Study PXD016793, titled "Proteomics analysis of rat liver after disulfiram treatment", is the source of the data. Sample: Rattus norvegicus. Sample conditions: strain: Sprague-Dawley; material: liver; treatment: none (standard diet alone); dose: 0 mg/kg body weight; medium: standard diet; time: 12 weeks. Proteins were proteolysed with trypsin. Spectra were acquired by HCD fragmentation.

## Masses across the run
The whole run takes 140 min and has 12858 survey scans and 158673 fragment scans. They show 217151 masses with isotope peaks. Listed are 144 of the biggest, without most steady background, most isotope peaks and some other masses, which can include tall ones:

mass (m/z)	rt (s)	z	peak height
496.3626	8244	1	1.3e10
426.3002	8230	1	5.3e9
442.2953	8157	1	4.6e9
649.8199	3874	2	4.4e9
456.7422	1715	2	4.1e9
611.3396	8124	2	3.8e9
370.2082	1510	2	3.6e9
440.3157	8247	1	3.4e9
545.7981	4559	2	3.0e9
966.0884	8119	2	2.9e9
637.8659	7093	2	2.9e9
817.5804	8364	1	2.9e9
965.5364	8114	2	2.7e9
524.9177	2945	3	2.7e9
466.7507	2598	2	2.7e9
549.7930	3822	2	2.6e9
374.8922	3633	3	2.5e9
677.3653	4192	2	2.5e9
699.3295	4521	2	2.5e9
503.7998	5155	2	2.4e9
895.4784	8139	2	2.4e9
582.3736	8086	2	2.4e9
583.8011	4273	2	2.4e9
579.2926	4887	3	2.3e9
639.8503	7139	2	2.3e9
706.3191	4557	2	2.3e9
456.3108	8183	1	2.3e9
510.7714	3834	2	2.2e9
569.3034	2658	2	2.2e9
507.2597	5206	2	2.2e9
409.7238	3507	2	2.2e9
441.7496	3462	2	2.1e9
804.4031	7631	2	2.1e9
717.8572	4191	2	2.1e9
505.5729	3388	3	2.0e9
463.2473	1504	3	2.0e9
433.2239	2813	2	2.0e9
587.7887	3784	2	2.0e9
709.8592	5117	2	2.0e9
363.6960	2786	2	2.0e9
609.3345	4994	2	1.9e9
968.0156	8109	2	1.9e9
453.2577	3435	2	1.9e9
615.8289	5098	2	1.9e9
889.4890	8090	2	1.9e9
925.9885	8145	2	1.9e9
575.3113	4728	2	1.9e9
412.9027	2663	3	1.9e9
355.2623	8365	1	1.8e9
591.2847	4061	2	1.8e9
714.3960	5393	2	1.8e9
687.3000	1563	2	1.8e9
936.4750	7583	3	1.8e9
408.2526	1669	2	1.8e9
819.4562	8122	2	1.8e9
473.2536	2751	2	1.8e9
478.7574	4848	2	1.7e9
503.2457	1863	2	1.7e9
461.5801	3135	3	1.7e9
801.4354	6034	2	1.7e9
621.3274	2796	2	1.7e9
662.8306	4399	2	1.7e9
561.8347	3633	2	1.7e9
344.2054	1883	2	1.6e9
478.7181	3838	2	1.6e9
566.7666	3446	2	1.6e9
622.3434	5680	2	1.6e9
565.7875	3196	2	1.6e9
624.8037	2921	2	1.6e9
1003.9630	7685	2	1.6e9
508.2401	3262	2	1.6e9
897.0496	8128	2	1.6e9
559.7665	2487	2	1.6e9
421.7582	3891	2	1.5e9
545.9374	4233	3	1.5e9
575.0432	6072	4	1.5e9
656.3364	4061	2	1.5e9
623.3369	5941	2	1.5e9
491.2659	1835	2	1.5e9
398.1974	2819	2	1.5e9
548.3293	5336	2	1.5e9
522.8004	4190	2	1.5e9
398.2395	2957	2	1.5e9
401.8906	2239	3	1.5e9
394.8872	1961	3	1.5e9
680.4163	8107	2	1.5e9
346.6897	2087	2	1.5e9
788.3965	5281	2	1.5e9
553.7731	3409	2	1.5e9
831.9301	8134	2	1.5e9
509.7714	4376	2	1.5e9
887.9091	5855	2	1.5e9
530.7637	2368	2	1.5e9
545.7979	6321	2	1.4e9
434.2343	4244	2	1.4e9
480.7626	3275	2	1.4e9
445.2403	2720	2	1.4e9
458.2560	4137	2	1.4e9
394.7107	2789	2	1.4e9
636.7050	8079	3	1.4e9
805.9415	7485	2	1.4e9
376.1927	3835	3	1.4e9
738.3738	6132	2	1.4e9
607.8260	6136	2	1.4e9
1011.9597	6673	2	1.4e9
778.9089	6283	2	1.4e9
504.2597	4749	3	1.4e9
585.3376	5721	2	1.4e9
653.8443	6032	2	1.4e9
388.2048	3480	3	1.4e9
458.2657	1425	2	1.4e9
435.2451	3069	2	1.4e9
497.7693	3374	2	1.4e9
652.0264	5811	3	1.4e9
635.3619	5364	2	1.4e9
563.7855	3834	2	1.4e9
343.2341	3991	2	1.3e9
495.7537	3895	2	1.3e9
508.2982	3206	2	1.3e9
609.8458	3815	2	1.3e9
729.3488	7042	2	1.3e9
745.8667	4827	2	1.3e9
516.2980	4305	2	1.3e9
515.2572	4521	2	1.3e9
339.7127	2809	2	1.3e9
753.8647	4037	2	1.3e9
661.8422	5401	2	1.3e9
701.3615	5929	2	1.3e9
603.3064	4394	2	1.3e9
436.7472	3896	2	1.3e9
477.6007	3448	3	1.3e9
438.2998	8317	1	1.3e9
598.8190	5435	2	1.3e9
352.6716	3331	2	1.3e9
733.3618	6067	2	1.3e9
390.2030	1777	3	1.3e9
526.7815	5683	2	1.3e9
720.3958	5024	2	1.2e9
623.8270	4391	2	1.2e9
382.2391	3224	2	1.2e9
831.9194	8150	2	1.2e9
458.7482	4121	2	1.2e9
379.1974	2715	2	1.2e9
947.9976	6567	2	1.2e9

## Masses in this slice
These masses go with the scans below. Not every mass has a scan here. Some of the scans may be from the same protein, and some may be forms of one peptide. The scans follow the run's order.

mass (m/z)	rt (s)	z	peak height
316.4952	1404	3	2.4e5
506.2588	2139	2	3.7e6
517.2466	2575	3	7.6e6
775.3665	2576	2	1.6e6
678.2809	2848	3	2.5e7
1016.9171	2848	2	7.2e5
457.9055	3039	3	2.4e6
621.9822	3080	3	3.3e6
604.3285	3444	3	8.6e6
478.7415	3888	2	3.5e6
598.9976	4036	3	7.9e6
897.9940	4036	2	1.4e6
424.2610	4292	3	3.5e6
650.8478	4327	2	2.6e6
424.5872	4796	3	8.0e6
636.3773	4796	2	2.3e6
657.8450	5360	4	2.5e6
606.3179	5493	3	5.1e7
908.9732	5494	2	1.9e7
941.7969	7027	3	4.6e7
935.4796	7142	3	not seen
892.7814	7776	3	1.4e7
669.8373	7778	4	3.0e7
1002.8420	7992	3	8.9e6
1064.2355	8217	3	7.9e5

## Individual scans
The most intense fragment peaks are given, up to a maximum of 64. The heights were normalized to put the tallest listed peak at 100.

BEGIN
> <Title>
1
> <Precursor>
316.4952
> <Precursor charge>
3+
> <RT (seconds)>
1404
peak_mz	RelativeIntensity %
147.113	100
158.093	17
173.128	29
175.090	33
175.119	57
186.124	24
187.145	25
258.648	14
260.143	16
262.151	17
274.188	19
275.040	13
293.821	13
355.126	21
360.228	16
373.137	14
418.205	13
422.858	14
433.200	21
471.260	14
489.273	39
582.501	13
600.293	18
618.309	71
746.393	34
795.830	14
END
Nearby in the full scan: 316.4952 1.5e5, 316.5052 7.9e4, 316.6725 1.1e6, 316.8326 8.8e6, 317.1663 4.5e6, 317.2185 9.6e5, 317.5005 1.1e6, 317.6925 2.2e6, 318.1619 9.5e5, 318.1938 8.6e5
Explained peaks: none
Likeliest peptide: unidentified

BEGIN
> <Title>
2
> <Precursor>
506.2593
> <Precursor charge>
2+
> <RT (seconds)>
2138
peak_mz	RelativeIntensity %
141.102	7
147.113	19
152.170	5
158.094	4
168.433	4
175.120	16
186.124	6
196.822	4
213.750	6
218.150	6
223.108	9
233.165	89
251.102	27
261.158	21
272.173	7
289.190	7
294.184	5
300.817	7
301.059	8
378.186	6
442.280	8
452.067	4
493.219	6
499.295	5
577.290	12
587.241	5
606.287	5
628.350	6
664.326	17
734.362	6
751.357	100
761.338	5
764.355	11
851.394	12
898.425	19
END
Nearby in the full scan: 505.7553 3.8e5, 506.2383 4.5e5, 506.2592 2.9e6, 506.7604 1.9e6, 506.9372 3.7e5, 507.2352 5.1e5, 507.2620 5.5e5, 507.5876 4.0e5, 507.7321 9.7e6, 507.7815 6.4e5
Explained peaks:
147.113: y1
218.150: y2
233.165: a2
261.158: b2
289.190: y3
577.290: y6
664.326: y7
751.357: y8
898.425: y9
Likeliest peptide: LFSSSSNAAK
Probability correct: 0.99
Not ruled out: nothing close
Protein: C-Jun-amino-terminal kinase-interacting protein 4 (Spag9, E9PSJ4)

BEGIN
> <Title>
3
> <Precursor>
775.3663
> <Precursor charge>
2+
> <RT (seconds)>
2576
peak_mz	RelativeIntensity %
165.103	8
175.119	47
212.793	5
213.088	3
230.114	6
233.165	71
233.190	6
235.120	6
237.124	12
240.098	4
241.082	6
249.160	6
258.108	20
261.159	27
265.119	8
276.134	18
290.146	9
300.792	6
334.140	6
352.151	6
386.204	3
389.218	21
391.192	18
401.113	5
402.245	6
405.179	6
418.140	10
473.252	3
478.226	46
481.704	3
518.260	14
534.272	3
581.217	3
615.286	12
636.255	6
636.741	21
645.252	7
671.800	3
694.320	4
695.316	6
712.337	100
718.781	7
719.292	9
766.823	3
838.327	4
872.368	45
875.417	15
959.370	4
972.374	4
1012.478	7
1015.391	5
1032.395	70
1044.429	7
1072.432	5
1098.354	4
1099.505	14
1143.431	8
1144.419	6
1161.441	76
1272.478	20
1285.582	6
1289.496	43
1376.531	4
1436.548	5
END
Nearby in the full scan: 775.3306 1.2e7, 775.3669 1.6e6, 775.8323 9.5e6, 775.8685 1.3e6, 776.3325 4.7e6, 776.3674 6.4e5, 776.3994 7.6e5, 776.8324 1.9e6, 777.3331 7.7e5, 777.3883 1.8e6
Explained peaks:
175.119: y1
237.124: a2
265.119: b2
334.140: b3-18
352.151: b3
402.245: y3
875.417: y7
1012.478: y8
1099.505: y9
Likeliest peptide: TYSVSHTQEDLNR
Probability correct: 0.90
Not ruled out: nothing close
Protein: UDP-glucuronosyltransferase 1A7 (Ugt1a7, Q64633)

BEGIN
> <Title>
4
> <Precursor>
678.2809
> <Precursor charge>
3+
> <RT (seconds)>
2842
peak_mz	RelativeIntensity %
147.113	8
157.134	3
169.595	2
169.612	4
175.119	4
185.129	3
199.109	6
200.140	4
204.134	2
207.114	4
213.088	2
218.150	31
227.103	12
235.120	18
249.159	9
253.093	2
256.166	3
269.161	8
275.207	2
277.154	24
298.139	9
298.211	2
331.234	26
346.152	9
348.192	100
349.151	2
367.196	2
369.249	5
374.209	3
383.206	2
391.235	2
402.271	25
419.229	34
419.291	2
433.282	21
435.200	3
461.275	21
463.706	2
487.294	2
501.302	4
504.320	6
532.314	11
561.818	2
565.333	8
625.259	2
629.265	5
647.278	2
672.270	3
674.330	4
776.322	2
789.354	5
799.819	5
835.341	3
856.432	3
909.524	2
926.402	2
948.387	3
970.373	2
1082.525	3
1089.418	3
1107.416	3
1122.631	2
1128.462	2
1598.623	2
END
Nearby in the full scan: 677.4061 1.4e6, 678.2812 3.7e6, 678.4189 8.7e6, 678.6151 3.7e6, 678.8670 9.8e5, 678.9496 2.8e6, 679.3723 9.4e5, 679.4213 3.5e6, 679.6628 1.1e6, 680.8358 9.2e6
Explained peaks:
235.120: b2
269.161: y2
346.152: b3-18
383.206: y3
435.200: b4
463.706: y7^2+
629.265: y10^2+
647.278: b6
672.270: precursor-18^3+
674.330: y5
776.322: b7
789.354: y6
799.819: y13^2+
835.341: y14^2+
926.402: y7
948.387: y16^2+
1089.418: b10-18
1107.416: b10
1128.462: y9
1598.623: y13
Likeliest peptide: HPEAPDEESDHDYQNHI
Probability correct: 0.99
Not ruled out: nothing close
Protein: Low affinity immunoglobulin gamma Fc region receptor II (Fcgr2, Q63203)
Probably mixed in: SFGGVTHGLPEKK (2+), giving y1 147.113, y2 275.207, b4 349.151, y4 501.302, b9 856.432, b11 1082.525, y11 1122.631

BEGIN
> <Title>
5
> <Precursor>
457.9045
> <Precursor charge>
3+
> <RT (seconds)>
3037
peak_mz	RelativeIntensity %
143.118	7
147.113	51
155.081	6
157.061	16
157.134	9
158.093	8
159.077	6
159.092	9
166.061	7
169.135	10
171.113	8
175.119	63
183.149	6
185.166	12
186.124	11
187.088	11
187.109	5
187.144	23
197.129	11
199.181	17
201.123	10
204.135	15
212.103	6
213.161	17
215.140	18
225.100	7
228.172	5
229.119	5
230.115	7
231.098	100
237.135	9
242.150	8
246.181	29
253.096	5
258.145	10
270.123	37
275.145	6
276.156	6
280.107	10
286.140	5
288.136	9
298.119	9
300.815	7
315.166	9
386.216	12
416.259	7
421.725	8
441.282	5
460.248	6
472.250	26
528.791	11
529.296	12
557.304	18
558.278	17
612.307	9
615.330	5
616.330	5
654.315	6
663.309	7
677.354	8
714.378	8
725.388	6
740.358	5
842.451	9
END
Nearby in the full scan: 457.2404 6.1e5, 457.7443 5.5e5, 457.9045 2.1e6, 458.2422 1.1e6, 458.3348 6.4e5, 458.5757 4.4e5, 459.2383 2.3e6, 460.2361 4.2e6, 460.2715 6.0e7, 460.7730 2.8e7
Explained peaks:
147.113: y1
159.092: imm(W)
186.124: y2-18
187.109: y2-17
204.135: y2
288.136: a2
298.119: b2-18
315.166: y3-17
386.216: internal TQR
421.725: y7^2+
472.250: y8^2+
528.791: y9^2+
529.296: y9^2+ isotope
558.278: y5
714.378: y6
842.451: y7
Likeliest peptide: EWLTQRPEQGK
Probability correct: 0.99
Not ruled out: nothing close
Protein: ATP-dependent RNA helicase SUPV3L1, mitochondrial (Supv3l1, Q5EBA1)

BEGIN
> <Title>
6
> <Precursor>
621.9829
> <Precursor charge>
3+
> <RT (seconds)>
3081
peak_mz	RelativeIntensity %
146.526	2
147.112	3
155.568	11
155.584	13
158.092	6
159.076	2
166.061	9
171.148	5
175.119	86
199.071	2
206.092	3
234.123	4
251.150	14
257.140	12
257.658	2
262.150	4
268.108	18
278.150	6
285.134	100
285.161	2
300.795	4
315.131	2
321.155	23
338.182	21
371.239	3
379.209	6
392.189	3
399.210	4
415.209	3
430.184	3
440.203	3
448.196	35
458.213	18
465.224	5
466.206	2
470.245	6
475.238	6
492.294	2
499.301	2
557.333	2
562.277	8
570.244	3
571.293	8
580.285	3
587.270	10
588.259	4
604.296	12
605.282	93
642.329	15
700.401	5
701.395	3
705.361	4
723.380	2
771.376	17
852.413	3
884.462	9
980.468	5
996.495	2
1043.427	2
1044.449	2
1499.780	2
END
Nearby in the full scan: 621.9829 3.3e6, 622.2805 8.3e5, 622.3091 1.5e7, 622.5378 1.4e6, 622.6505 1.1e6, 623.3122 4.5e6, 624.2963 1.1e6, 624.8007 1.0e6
Explained peaks:
158.092: y1-17
175.119: y1
251.150: b2
262.150: y2
379.209: b3
399.210: y3
470.245: y4
492.294: b4
562.277: y10-18^2+
571.293: y5
642.329: y6
705.361: b7-18
723.380: b7
771.376: y7
852.413: b8
884.462: y8
980.468: b9
Likeliest peptide: LHQLSGSEQLEATAHSR
Probability correct: 0.99
Not ruled out: nothing close
Protein: C-Jun-amino-terminal kinase-interacting protein 4 (Spag9, E9PSJ4)

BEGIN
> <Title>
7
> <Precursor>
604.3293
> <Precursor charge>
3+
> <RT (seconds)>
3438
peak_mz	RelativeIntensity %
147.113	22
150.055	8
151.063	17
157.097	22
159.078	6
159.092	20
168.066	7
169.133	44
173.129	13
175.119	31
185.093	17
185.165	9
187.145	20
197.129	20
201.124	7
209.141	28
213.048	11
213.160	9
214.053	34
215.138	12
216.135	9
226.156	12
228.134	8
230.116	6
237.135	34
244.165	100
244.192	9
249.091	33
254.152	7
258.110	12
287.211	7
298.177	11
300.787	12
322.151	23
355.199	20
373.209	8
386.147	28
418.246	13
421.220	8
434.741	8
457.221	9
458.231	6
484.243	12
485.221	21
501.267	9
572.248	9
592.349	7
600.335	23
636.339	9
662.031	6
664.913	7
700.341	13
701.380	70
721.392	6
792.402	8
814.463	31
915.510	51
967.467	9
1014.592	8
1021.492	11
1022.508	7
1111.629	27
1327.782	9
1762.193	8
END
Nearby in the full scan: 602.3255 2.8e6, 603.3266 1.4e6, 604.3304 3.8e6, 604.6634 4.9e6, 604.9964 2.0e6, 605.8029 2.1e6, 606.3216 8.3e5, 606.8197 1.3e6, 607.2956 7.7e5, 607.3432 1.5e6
Explained peaks:
147.113: y1
169.133: internal PV-28
173.129: internal VT-28
185.093: b2-64
187.145: internal TI-28
197.129: internal PV
201.124: internal VT
209.141: internal HV-28
215.138: internal TI
216.135: internal SK
226.156: y2-18
228.134: internal VQ
230.116: internal QE-28
237.135: internal HV
244.165: y2
249.091: b2
258.110: internal QE
298.177: internal PVT
322.151: b3-64
355.199: y3-18
373.209: y3
386.147: b3
421.220: b4-64
457.221: a4
484.243: y4-17
485.221: b4
501.267: y4
572.248: b5
600.335: y5
700.341: b6
701.380: y6
814.463: y7
915.510: y8
1014.592: y9
1111.629: y10
Likeliest peptide: TM[Oxidation]HVSKPVTITVQEPK
Probability correct: 0.99
Not ruled out: nothing close
Protein: Low affinity immunoglobulin gamma Fc region receptor II (Fcgr2, Q63203)

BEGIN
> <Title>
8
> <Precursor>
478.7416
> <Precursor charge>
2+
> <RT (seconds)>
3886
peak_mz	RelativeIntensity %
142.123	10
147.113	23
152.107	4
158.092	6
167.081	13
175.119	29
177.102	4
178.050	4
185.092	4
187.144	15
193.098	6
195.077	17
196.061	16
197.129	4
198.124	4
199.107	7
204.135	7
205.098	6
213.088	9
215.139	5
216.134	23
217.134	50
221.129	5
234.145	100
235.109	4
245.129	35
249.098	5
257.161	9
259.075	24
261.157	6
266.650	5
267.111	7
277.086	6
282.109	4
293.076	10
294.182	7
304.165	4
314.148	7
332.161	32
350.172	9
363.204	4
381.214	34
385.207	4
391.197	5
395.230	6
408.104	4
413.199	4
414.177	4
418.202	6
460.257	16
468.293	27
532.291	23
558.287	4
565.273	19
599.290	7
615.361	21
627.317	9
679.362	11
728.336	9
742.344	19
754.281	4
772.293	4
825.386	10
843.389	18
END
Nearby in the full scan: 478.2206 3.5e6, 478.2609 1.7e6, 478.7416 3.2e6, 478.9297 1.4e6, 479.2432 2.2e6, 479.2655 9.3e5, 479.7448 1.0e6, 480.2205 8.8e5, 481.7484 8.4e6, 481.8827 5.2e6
Explained peaks:
147.113: y1
187.144: a2
197.129: b2-18
215.139: b2
294.182: y2
395.230: y3
413.199: b4-18
627.317: y5
742.344: y6
825.386: y7-18
843.389: y7
Likeliest peptide: LTDTMTFK
Probability correct: 0.90
Not ruled out: nothing close
Protein: UDP-glucuronosyltransferase 1A7 (Ugt1a7, Q64633)

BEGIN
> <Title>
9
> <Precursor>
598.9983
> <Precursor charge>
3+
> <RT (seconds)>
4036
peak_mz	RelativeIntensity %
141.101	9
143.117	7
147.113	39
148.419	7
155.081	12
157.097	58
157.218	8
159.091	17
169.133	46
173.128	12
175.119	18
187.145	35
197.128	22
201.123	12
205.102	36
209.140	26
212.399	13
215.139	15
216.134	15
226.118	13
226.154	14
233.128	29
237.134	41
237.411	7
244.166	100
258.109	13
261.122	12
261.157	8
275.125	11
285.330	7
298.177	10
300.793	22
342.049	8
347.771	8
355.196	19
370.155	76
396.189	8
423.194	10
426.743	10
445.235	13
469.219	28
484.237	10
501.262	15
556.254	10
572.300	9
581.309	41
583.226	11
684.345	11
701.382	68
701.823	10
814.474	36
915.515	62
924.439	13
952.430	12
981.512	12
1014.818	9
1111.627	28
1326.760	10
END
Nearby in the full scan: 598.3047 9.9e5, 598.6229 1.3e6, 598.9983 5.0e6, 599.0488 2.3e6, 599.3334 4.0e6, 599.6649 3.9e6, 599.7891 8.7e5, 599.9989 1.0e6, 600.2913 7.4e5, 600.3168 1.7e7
Compared with scan 7, this peptide measures about 15.99 Da lighter. The peaks in common include scan 7's y1, y2, y4, y6, y7, y8 and y10. Shifted by that mass: that scan's b3 to 370.155, b4 to 469.219, b5 to 556.254, b6 to 684.345.
Explained peaks:
147.113: y1
169.133: internal PV-28
173.128: internal VT-28
187.145: internal TI-28
197.128: internal PV
201.123: internal VT
205.102: a2
209.140: internal HV-28
215.139: internal TI
216.134: internal SK
226.154: y2-18
237.134: internal HV
244.166: y2
258.109: internal QE
298.177: internal PVT
355.196: y3-18
370.155: b3
469.219: b4
484.237: y4-17
501.262: y4
556.254: b5
684.345: b6
701.382: y6
814.474: y7
915.515: y8
981.512: b9
1111.627: y10
1326.760: y12
Likeliest peptide: TMHVSKPVTITVQEPK
Probability correct: 0.99
Not ruled out: nothing close
Protein: Low affinity immunoglobulin gamma Fc region receptor II (Fcgr2, Q63203)

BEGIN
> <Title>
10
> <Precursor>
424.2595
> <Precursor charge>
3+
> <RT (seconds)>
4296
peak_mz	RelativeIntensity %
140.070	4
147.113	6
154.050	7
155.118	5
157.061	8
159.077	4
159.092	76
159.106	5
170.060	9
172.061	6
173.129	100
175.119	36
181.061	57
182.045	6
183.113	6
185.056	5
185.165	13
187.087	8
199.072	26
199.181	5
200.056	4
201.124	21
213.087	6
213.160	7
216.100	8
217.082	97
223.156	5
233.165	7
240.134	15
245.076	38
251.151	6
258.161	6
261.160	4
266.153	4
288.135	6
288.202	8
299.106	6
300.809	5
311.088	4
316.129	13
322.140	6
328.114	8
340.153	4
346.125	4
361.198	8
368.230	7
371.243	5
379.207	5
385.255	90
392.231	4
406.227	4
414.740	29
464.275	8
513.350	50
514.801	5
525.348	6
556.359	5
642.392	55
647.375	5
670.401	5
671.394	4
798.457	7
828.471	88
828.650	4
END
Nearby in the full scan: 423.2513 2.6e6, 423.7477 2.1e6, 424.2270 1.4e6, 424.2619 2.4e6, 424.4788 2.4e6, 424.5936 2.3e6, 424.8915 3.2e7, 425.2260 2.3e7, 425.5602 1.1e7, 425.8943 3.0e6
Explained peaks:
175.119: y1
185.165: a2
213.160: b2
371.243: y3
556.359: y5
670.401: y6
798.457: y7
Likeliest peptide: VLLFQNGKPVR
Probability correct: 0.90
Not ruled out: nothing close
Protein: Low affinity immunoglobulin gamma Fc region receptor II (Fcgr2, Q63203) (or a close relative)
Probably mixed in: DETVWEKPLR (3+), giving b2 245.076, y2 288.202, b3 346.125, y3 385.255, y4 513.350, y5 642.392, y6 828.471

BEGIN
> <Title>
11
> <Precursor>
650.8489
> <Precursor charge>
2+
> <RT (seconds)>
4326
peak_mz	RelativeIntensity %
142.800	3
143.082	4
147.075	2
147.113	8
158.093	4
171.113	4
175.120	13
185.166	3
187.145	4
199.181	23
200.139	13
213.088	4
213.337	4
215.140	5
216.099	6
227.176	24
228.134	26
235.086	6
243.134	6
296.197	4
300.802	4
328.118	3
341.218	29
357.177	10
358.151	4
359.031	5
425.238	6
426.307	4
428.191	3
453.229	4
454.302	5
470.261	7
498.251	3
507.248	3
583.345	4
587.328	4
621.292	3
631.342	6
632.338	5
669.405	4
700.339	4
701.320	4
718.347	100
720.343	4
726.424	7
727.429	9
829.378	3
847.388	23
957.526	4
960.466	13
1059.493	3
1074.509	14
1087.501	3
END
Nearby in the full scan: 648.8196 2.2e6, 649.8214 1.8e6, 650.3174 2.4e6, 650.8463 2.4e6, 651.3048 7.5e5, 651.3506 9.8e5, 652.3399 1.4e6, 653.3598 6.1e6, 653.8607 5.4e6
Explained peaks:
158.093: y1-17
175.120: y1
199.181: a2
200.139: internal LN-28
215.140: internal LE-28
216.099: internal SQ
227.176: b2
228.134: internal LN
243.134: internal LE
341.218: b3
357.177: internal NLE
426.307: a4
454.302: b4
470.261: internal LNLE
583.345: b5
621.292: y6
700.339: y7-18
701.320: y7-17
718.347: y7
829.378: y8-18
847.388: y8
960.466: y9
1074.509: y10
Likeliest peptide: LLNLEPSGSQSR
Probability correct: 0.99
Not ruled out: nothing close
Protein: ATP-dependent RNA helicase SUPV3L1, mitochondrial (Supv3l1, Q5EBA1)

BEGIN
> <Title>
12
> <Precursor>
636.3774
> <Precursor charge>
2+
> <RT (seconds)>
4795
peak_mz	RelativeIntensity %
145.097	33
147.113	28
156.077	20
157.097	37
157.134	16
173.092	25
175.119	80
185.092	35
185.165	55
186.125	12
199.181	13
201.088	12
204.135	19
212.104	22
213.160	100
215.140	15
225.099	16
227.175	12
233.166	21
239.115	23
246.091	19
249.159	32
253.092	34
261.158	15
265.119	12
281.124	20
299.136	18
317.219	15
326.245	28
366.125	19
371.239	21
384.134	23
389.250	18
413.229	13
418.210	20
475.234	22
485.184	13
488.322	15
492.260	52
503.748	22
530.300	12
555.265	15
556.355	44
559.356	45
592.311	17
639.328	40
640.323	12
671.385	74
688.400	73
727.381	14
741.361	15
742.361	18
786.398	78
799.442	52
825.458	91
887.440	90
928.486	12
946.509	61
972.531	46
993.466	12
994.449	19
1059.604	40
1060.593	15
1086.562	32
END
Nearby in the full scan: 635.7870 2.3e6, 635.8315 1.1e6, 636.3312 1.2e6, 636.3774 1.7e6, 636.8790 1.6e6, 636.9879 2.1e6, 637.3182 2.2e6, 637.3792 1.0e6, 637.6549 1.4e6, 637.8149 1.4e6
Compared with scan 10, this peptide measures about 0.98 Da heavier. Recurring here: that scan's b2, y1, y3 and y5. Shifted by that mass: scan 10's y6 to 671.385, y7 to 799.442.
Explained peaks:
175.119: y1
185.165: a2
213.160: b2
326.245: b3
371.239: y3
530.300: y9^2+
556.355: y5
671.385: y6
799.442: y7
946.509: y8
1059.604: y9
Likeliest peptide: VLLFQN[Deamidated]GKPVR
Probability correct: 0.99
Not ruled out: nothing close
Protein: Low affinity immunoglobulin gamma Fc region receptor II (Fcgr2, Q63203) (or a close relative)

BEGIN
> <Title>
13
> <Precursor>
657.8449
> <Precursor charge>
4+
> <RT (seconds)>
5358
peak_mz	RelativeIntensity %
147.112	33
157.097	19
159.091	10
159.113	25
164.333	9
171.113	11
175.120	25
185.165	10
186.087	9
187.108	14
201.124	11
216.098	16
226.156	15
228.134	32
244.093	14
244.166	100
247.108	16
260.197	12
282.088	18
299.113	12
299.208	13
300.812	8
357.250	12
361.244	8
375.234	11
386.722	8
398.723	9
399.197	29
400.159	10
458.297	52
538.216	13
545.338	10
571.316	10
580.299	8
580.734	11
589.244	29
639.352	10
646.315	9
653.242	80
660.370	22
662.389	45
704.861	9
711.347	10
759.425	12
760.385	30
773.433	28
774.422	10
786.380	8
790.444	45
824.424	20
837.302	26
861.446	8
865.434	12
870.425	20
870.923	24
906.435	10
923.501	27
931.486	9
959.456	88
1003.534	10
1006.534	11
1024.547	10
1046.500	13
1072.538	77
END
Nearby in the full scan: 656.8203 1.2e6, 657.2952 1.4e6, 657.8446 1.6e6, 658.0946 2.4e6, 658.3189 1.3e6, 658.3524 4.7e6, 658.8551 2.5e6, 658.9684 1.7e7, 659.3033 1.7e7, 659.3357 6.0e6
Explained peaks:
147.112: y1
157.097: b2
228.134: b3
260.197: y2
361.244: y3
386.722: y7-18^2+
458.297: y4
662.389: y6
760.385: b15^2+
790.444: y7
870.425: b17^2+
870.923: b17^2+ isotope
Likeliest peptide: VGAVNADKH[Carbamidomethyl]QSLGGQYGVQGFPTIK
Probability correct: 0.20
Not ruled out: VGAVNADK[Carbamidomethyl]HQSLGGQYGVQGFPTIK [0.15]
The peaks do not settle the modification site.
Protein: Protein disulfide-isomerase A6 (Pdia6, Q63081), if the peptide is right

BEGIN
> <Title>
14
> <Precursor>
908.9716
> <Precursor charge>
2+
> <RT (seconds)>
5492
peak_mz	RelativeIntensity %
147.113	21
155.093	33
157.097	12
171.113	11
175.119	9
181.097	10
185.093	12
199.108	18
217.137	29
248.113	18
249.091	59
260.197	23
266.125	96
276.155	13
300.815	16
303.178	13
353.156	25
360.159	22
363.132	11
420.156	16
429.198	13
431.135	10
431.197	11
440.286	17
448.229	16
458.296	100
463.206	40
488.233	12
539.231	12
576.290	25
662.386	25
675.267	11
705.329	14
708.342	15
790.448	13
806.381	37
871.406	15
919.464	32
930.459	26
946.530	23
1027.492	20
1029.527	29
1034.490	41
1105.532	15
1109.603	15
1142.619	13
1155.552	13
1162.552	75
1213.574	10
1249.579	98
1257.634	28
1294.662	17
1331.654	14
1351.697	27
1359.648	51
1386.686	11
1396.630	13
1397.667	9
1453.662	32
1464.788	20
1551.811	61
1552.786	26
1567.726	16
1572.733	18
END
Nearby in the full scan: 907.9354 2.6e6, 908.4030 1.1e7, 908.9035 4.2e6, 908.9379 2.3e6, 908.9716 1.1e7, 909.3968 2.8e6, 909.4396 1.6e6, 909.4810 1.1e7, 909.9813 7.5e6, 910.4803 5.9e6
Explained peaks:
147.113: y1
248.113: b2-18
260.197: y2
266.125: b2
353.156: b3
440.286: y4-18
448.229: b4-18
458.296: y4
662.386: y6
708.342: b7
790.448: y7
871.406: b8
946.530: y9
1027.492: b10
1109.603: y10
1155.552: b11
1294.662: y12
1331.654: a13
1351.697: y13
1359.648: b13
1464.788: y14
1551.811: y15
Likeliest peptide: HQSLGGQYGVQGFPTIK
Probability correct: 0.99
Not ruled out: nothing close
Protein: Protein disulfide-isomerase A6 (Pdia6, Q63081)
Probably mixed in: M[Oxidation]TNGFSGADLTEIC[Carbamidomethyl]QR (2+), giving y1 175.119, b2 249.091, y2 303.178, b3 363.132, b4 420.156, y3 463.206, y4 576.290, y5 705.329, y6 806.381, y7 919.464, y8 1034.490, y9 1105.532, y10 1162.552, y11 1249.579

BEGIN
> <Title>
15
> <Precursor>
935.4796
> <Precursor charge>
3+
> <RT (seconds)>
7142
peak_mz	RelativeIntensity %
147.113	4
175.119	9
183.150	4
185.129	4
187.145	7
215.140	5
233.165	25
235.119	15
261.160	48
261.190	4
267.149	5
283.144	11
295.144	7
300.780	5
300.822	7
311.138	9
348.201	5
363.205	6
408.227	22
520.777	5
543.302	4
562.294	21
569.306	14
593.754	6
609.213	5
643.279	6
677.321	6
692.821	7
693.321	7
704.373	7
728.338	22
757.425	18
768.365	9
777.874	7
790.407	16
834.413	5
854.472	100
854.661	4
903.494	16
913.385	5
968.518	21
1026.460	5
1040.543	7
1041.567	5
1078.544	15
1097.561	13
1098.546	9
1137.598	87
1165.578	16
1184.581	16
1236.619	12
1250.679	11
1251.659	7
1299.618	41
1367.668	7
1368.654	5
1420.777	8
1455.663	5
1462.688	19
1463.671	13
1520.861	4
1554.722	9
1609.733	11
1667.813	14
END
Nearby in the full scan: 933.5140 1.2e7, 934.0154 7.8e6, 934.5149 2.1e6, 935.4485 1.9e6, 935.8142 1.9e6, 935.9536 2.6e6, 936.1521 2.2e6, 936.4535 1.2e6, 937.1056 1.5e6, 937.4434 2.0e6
Explained peaks:
175.119: y1
348.201: internal LPH
520.777: y10^2+
562.294: y6
569.306: y11^2+
593.754: b9^2+
643.279: b10^2+
677.321: y7
692.821: b11^2+
693.321: b11^2+ isotope
728.338: b12^2+
777.874: b13^2+
790.407: y8
834.413: b14^2+
903.494: y9
913.385: b7
1026.460: b8
1040.543: y10
1137.598: y11
1236.619: b22^2+
1250.679: y12
1420.777: y14
1455.663: b12
1554.722: b13
1667.813: b14
Likeliest peptide: KTC[Carbamidomethyl]EEHQLC[Carbamidomethyl]VVAVLPHILDTGATGR
Probability correct: 0.99
Not ruled out: nothing close
Protein: Protein disulfide-isomerase A6 (Pdia6, Q63081)
Probably mixed in: IFFYDSENPPGSEVLR (2+), giving b2 261.160, b3 408.227, y8 854.472, y9 968.518, y10 1097.561, y11 1184.581, y12 1299.618

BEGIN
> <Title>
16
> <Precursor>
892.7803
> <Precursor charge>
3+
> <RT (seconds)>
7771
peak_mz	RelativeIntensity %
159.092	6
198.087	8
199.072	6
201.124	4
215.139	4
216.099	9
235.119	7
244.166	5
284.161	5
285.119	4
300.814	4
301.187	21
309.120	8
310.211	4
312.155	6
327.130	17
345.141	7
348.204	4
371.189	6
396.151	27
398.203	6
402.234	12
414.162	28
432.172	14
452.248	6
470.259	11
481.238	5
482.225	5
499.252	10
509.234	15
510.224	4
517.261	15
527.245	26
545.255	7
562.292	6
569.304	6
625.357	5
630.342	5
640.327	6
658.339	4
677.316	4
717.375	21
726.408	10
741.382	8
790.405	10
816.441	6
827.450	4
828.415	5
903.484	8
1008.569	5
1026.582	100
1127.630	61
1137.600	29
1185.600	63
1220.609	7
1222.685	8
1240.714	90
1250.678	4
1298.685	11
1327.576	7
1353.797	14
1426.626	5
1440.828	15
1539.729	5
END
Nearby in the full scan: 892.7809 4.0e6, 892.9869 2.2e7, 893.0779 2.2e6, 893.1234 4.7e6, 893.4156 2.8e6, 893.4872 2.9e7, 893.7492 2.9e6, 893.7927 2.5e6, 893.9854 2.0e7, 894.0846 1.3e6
Against scan 15, this peptide measures about 128.10 Da lighter. Shared peaks include that scan's y6, y7, y8, y9, y11, y11^2+ and y12. Moved by the same mass: that scan's b12 to 1327.576 (b11 here), b14 to 1539.729 (b13 here).
Explained peaks:
452.248: y9^2+
562.292: y6
569.304: y11^2+
677.316: y7
790.405: y8
903.484: y9
1137.600: y11
1250.678: y12
1327.576: b11
1539.729: b13
Likeliest peptide: TC[Carbamidomethyl]EEHQLC[Carbamidomethyl]VVAVLPHILDTGATGR
Probability correct: 0.90
Not ruled out: nothing close
Protein: Protein disulfide-isomerase A6 (Pdia6, Q63081)
Probably mixed in: ESQSILTPLVSLDTPGK (2+), giving y3 301.187, b3 345.141, y4 402.234, b4 432.172, y5 517.261, b5 545.255, y6 630.342, b6 658.339, y7 717.375, y8 816.441, y10 1026.582, y11 1127.630, y12 1240.714, y13 1353.797, y14 1440.828

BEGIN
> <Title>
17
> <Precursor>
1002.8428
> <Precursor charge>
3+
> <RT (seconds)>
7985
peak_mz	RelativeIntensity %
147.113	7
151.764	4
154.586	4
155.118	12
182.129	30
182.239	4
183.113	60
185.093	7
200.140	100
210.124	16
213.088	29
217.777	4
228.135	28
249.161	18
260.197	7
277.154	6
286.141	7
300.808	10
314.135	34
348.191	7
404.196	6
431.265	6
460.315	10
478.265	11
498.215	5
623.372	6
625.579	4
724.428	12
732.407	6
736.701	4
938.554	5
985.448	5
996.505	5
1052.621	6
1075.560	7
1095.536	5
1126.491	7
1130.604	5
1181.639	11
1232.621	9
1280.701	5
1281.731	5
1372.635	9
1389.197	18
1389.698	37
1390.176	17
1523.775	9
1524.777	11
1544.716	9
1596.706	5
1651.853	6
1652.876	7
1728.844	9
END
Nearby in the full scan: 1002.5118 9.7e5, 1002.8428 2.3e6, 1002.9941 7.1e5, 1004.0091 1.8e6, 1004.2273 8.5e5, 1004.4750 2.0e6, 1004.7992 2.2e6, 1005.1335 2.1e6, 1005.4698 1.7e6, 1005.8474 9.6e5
Explained peaks:
147.113: y1
200.140: a2
210.124: b2-18
228.135: b2
260.197: y2
286.141: internal TPS
314.135: internal PDT
460.315: y4
498.215: internal PDTPS
623.372: y5
724.428: y6
938.554: y8
996.505: precursor-17^3+
1181.639: y10
1232.621: y22^2+
1280.701: y11
1389.197: y25^2+
1389.698: y25^2+ isotope
1523.775: y13
1524.777: y13 isotope
Likeliest peptide: QVPDTPSGLEEAEKNEVENTITYSLLK with an M+2 precursor
Probability correct: 0.90
Not ruled out: nothing close
Protein: Low affinity immunoglobulin gamma Fc region receptor II (Fcgr2, Q63203)

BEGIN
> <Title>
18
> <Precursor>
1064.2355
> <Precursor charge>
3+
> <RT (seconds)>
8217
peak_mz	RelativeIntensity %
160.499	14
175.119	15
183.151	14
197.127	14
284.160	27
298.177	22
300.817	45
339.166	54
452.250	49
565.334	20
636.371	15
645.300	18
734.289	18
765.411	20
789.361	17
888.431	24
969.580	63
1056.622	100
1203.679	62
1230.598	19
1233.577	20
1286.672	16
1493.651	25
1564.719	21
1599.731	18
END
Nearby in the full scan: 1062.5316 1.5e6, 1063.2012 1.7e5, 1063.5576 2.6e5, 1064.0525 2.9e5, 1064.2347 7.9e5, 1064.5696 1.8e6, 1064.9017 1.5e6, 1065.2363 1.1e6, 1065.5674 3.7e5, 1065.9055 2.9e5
Explained peaks:
175.119: y1
197.127: internal PV
284.160: internal SPV
298.177: internal TPV
789.361: b8
888.431: b9
969.580: y8
1056.622: y9
1203.679: y10
1230.598: b12
Likeliest peptide: TATDIASEVLQTPVTMTDLFSPVSVWLLR
Probability correct: 0.90
Not ruled out: nothing close
Protein: UDP-glucuronosyltransferase 1A7 (Ugt1a7, Q64633)

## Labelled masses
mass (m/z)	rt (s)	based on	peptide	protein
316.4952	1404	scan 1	no label	-
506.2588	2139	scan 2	LFSSSSNAAK	Spag9
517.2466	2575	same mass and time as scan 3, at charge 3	TYSVSHTQEDLNR	Ugt1a7
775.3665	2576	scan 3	TYSVSHTQEDLNR	Ugt1a7
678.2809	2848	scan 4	HPEAPDEESDHDYQNHI	Fcgr2
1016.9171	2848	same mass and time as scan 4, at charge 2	HPEAPDEESDHDYQNHI	Fcgr2
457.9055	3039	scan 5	EWLTQRPEQGK	Supv3l1
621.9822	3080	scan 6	LHQLSGSEQLEATAHSR	Spag9
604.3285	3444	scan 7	TM[Oxidation]HVSKPVTITVQEPK	Fcgr2
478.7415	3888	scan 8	LTDTMTFK	Ugt1a7
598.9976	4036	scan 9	TMHVSKPVTITVQEPK	Fcgr2
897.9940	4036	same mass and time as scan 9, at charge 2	TMHVSKPVTITVQEPK	Fcgr2
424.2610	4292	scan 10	VLLFQNGKPVR	Fcgr2 (or a close relative)
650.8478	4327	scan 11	LLNLEPSGSQSR	Supv3l1
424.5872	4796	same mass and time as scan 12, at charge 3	VLLFQN[Deamidated]GKPVR	Fcgr2 (or a close relative)
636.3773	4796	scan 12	VLLFQN[Deamidated]GKPVR	Fcgr2 (or a close relative)
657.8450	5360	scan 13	VGAVNADKH[Carbamidomethyl]QSLGGQYGVQGFPTIK (only a guess)	Pdia6, if the peptide is right
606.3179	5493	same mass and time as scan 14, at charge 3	HQSLGGQYGVQGFPTIK	Pdia6
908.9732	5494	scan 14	HQSLGGQYGVQGFPTIK	Pdia6
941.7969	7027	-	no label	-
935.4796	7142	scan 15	KTC[Carbamidomethyl]EEHQLC[Carbamidomethyl]VVAVLPHILDTGATGR	Pdia6
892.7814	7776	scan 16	TC[Carbamidomethyl]EEHQLC[Carbamidomethyl]VVAVLPHILDTGATGR	Pdia6
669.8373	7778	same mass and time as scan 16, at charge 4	TC[Carbamidomethyl]EEHQLC[Carbamidomethyl]VVAVLPHILDTGATGR	Pdia6
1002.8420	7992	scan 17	QVPDTPSGLEEAEKNEVENTITYSLLK with an M+2 precursor	Fcgr2
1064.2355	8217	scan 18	TATDIASEVLQTPVTMTDLFSPVSVWLLR	Ugt1a7

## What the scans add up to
- Scans 2 and 6: 2 peptides of C-Jun-amino-terminal kinase-interacting protein 4 (Spag9, E9PSJ4). These scans cover residues 179-195 and 549-558 of its 1324 residues.
- Scans 3, 8 and 18: 3 peptides of UDP-glucuronosyltransferase 1A7 (Ugt1a7, Q64633). These scans cover residues 76-88, 198-205 and 227-255 of its 531 residues.
- Scans 4, 7, 9, 10, 12 and 17: 4 peptides of Low affinity immunoglobulin gamma Fc region receptor II (Fcgr2, Q63203). These scans cover residues 151-161, 191-206 and 242-285 of its 285 residues. 1 of the peptides could also come from a close relative.
- Scans 5 and 11: 2 peptides of ATP-dependent RNA helicase SUPV3L1, mitochondrial (Supv3l1, Q5EBA1). These scans cover residues 685-696 and 751-761 of its 776 residues.
- Scans 14, 15 and 16: 3 peptides of Protein disulfide-isomerase A6 (Pdia6, Q63081). These scans cover residues 86-102 and 289-313 of its 440 residues. Scan 13 may belong here too.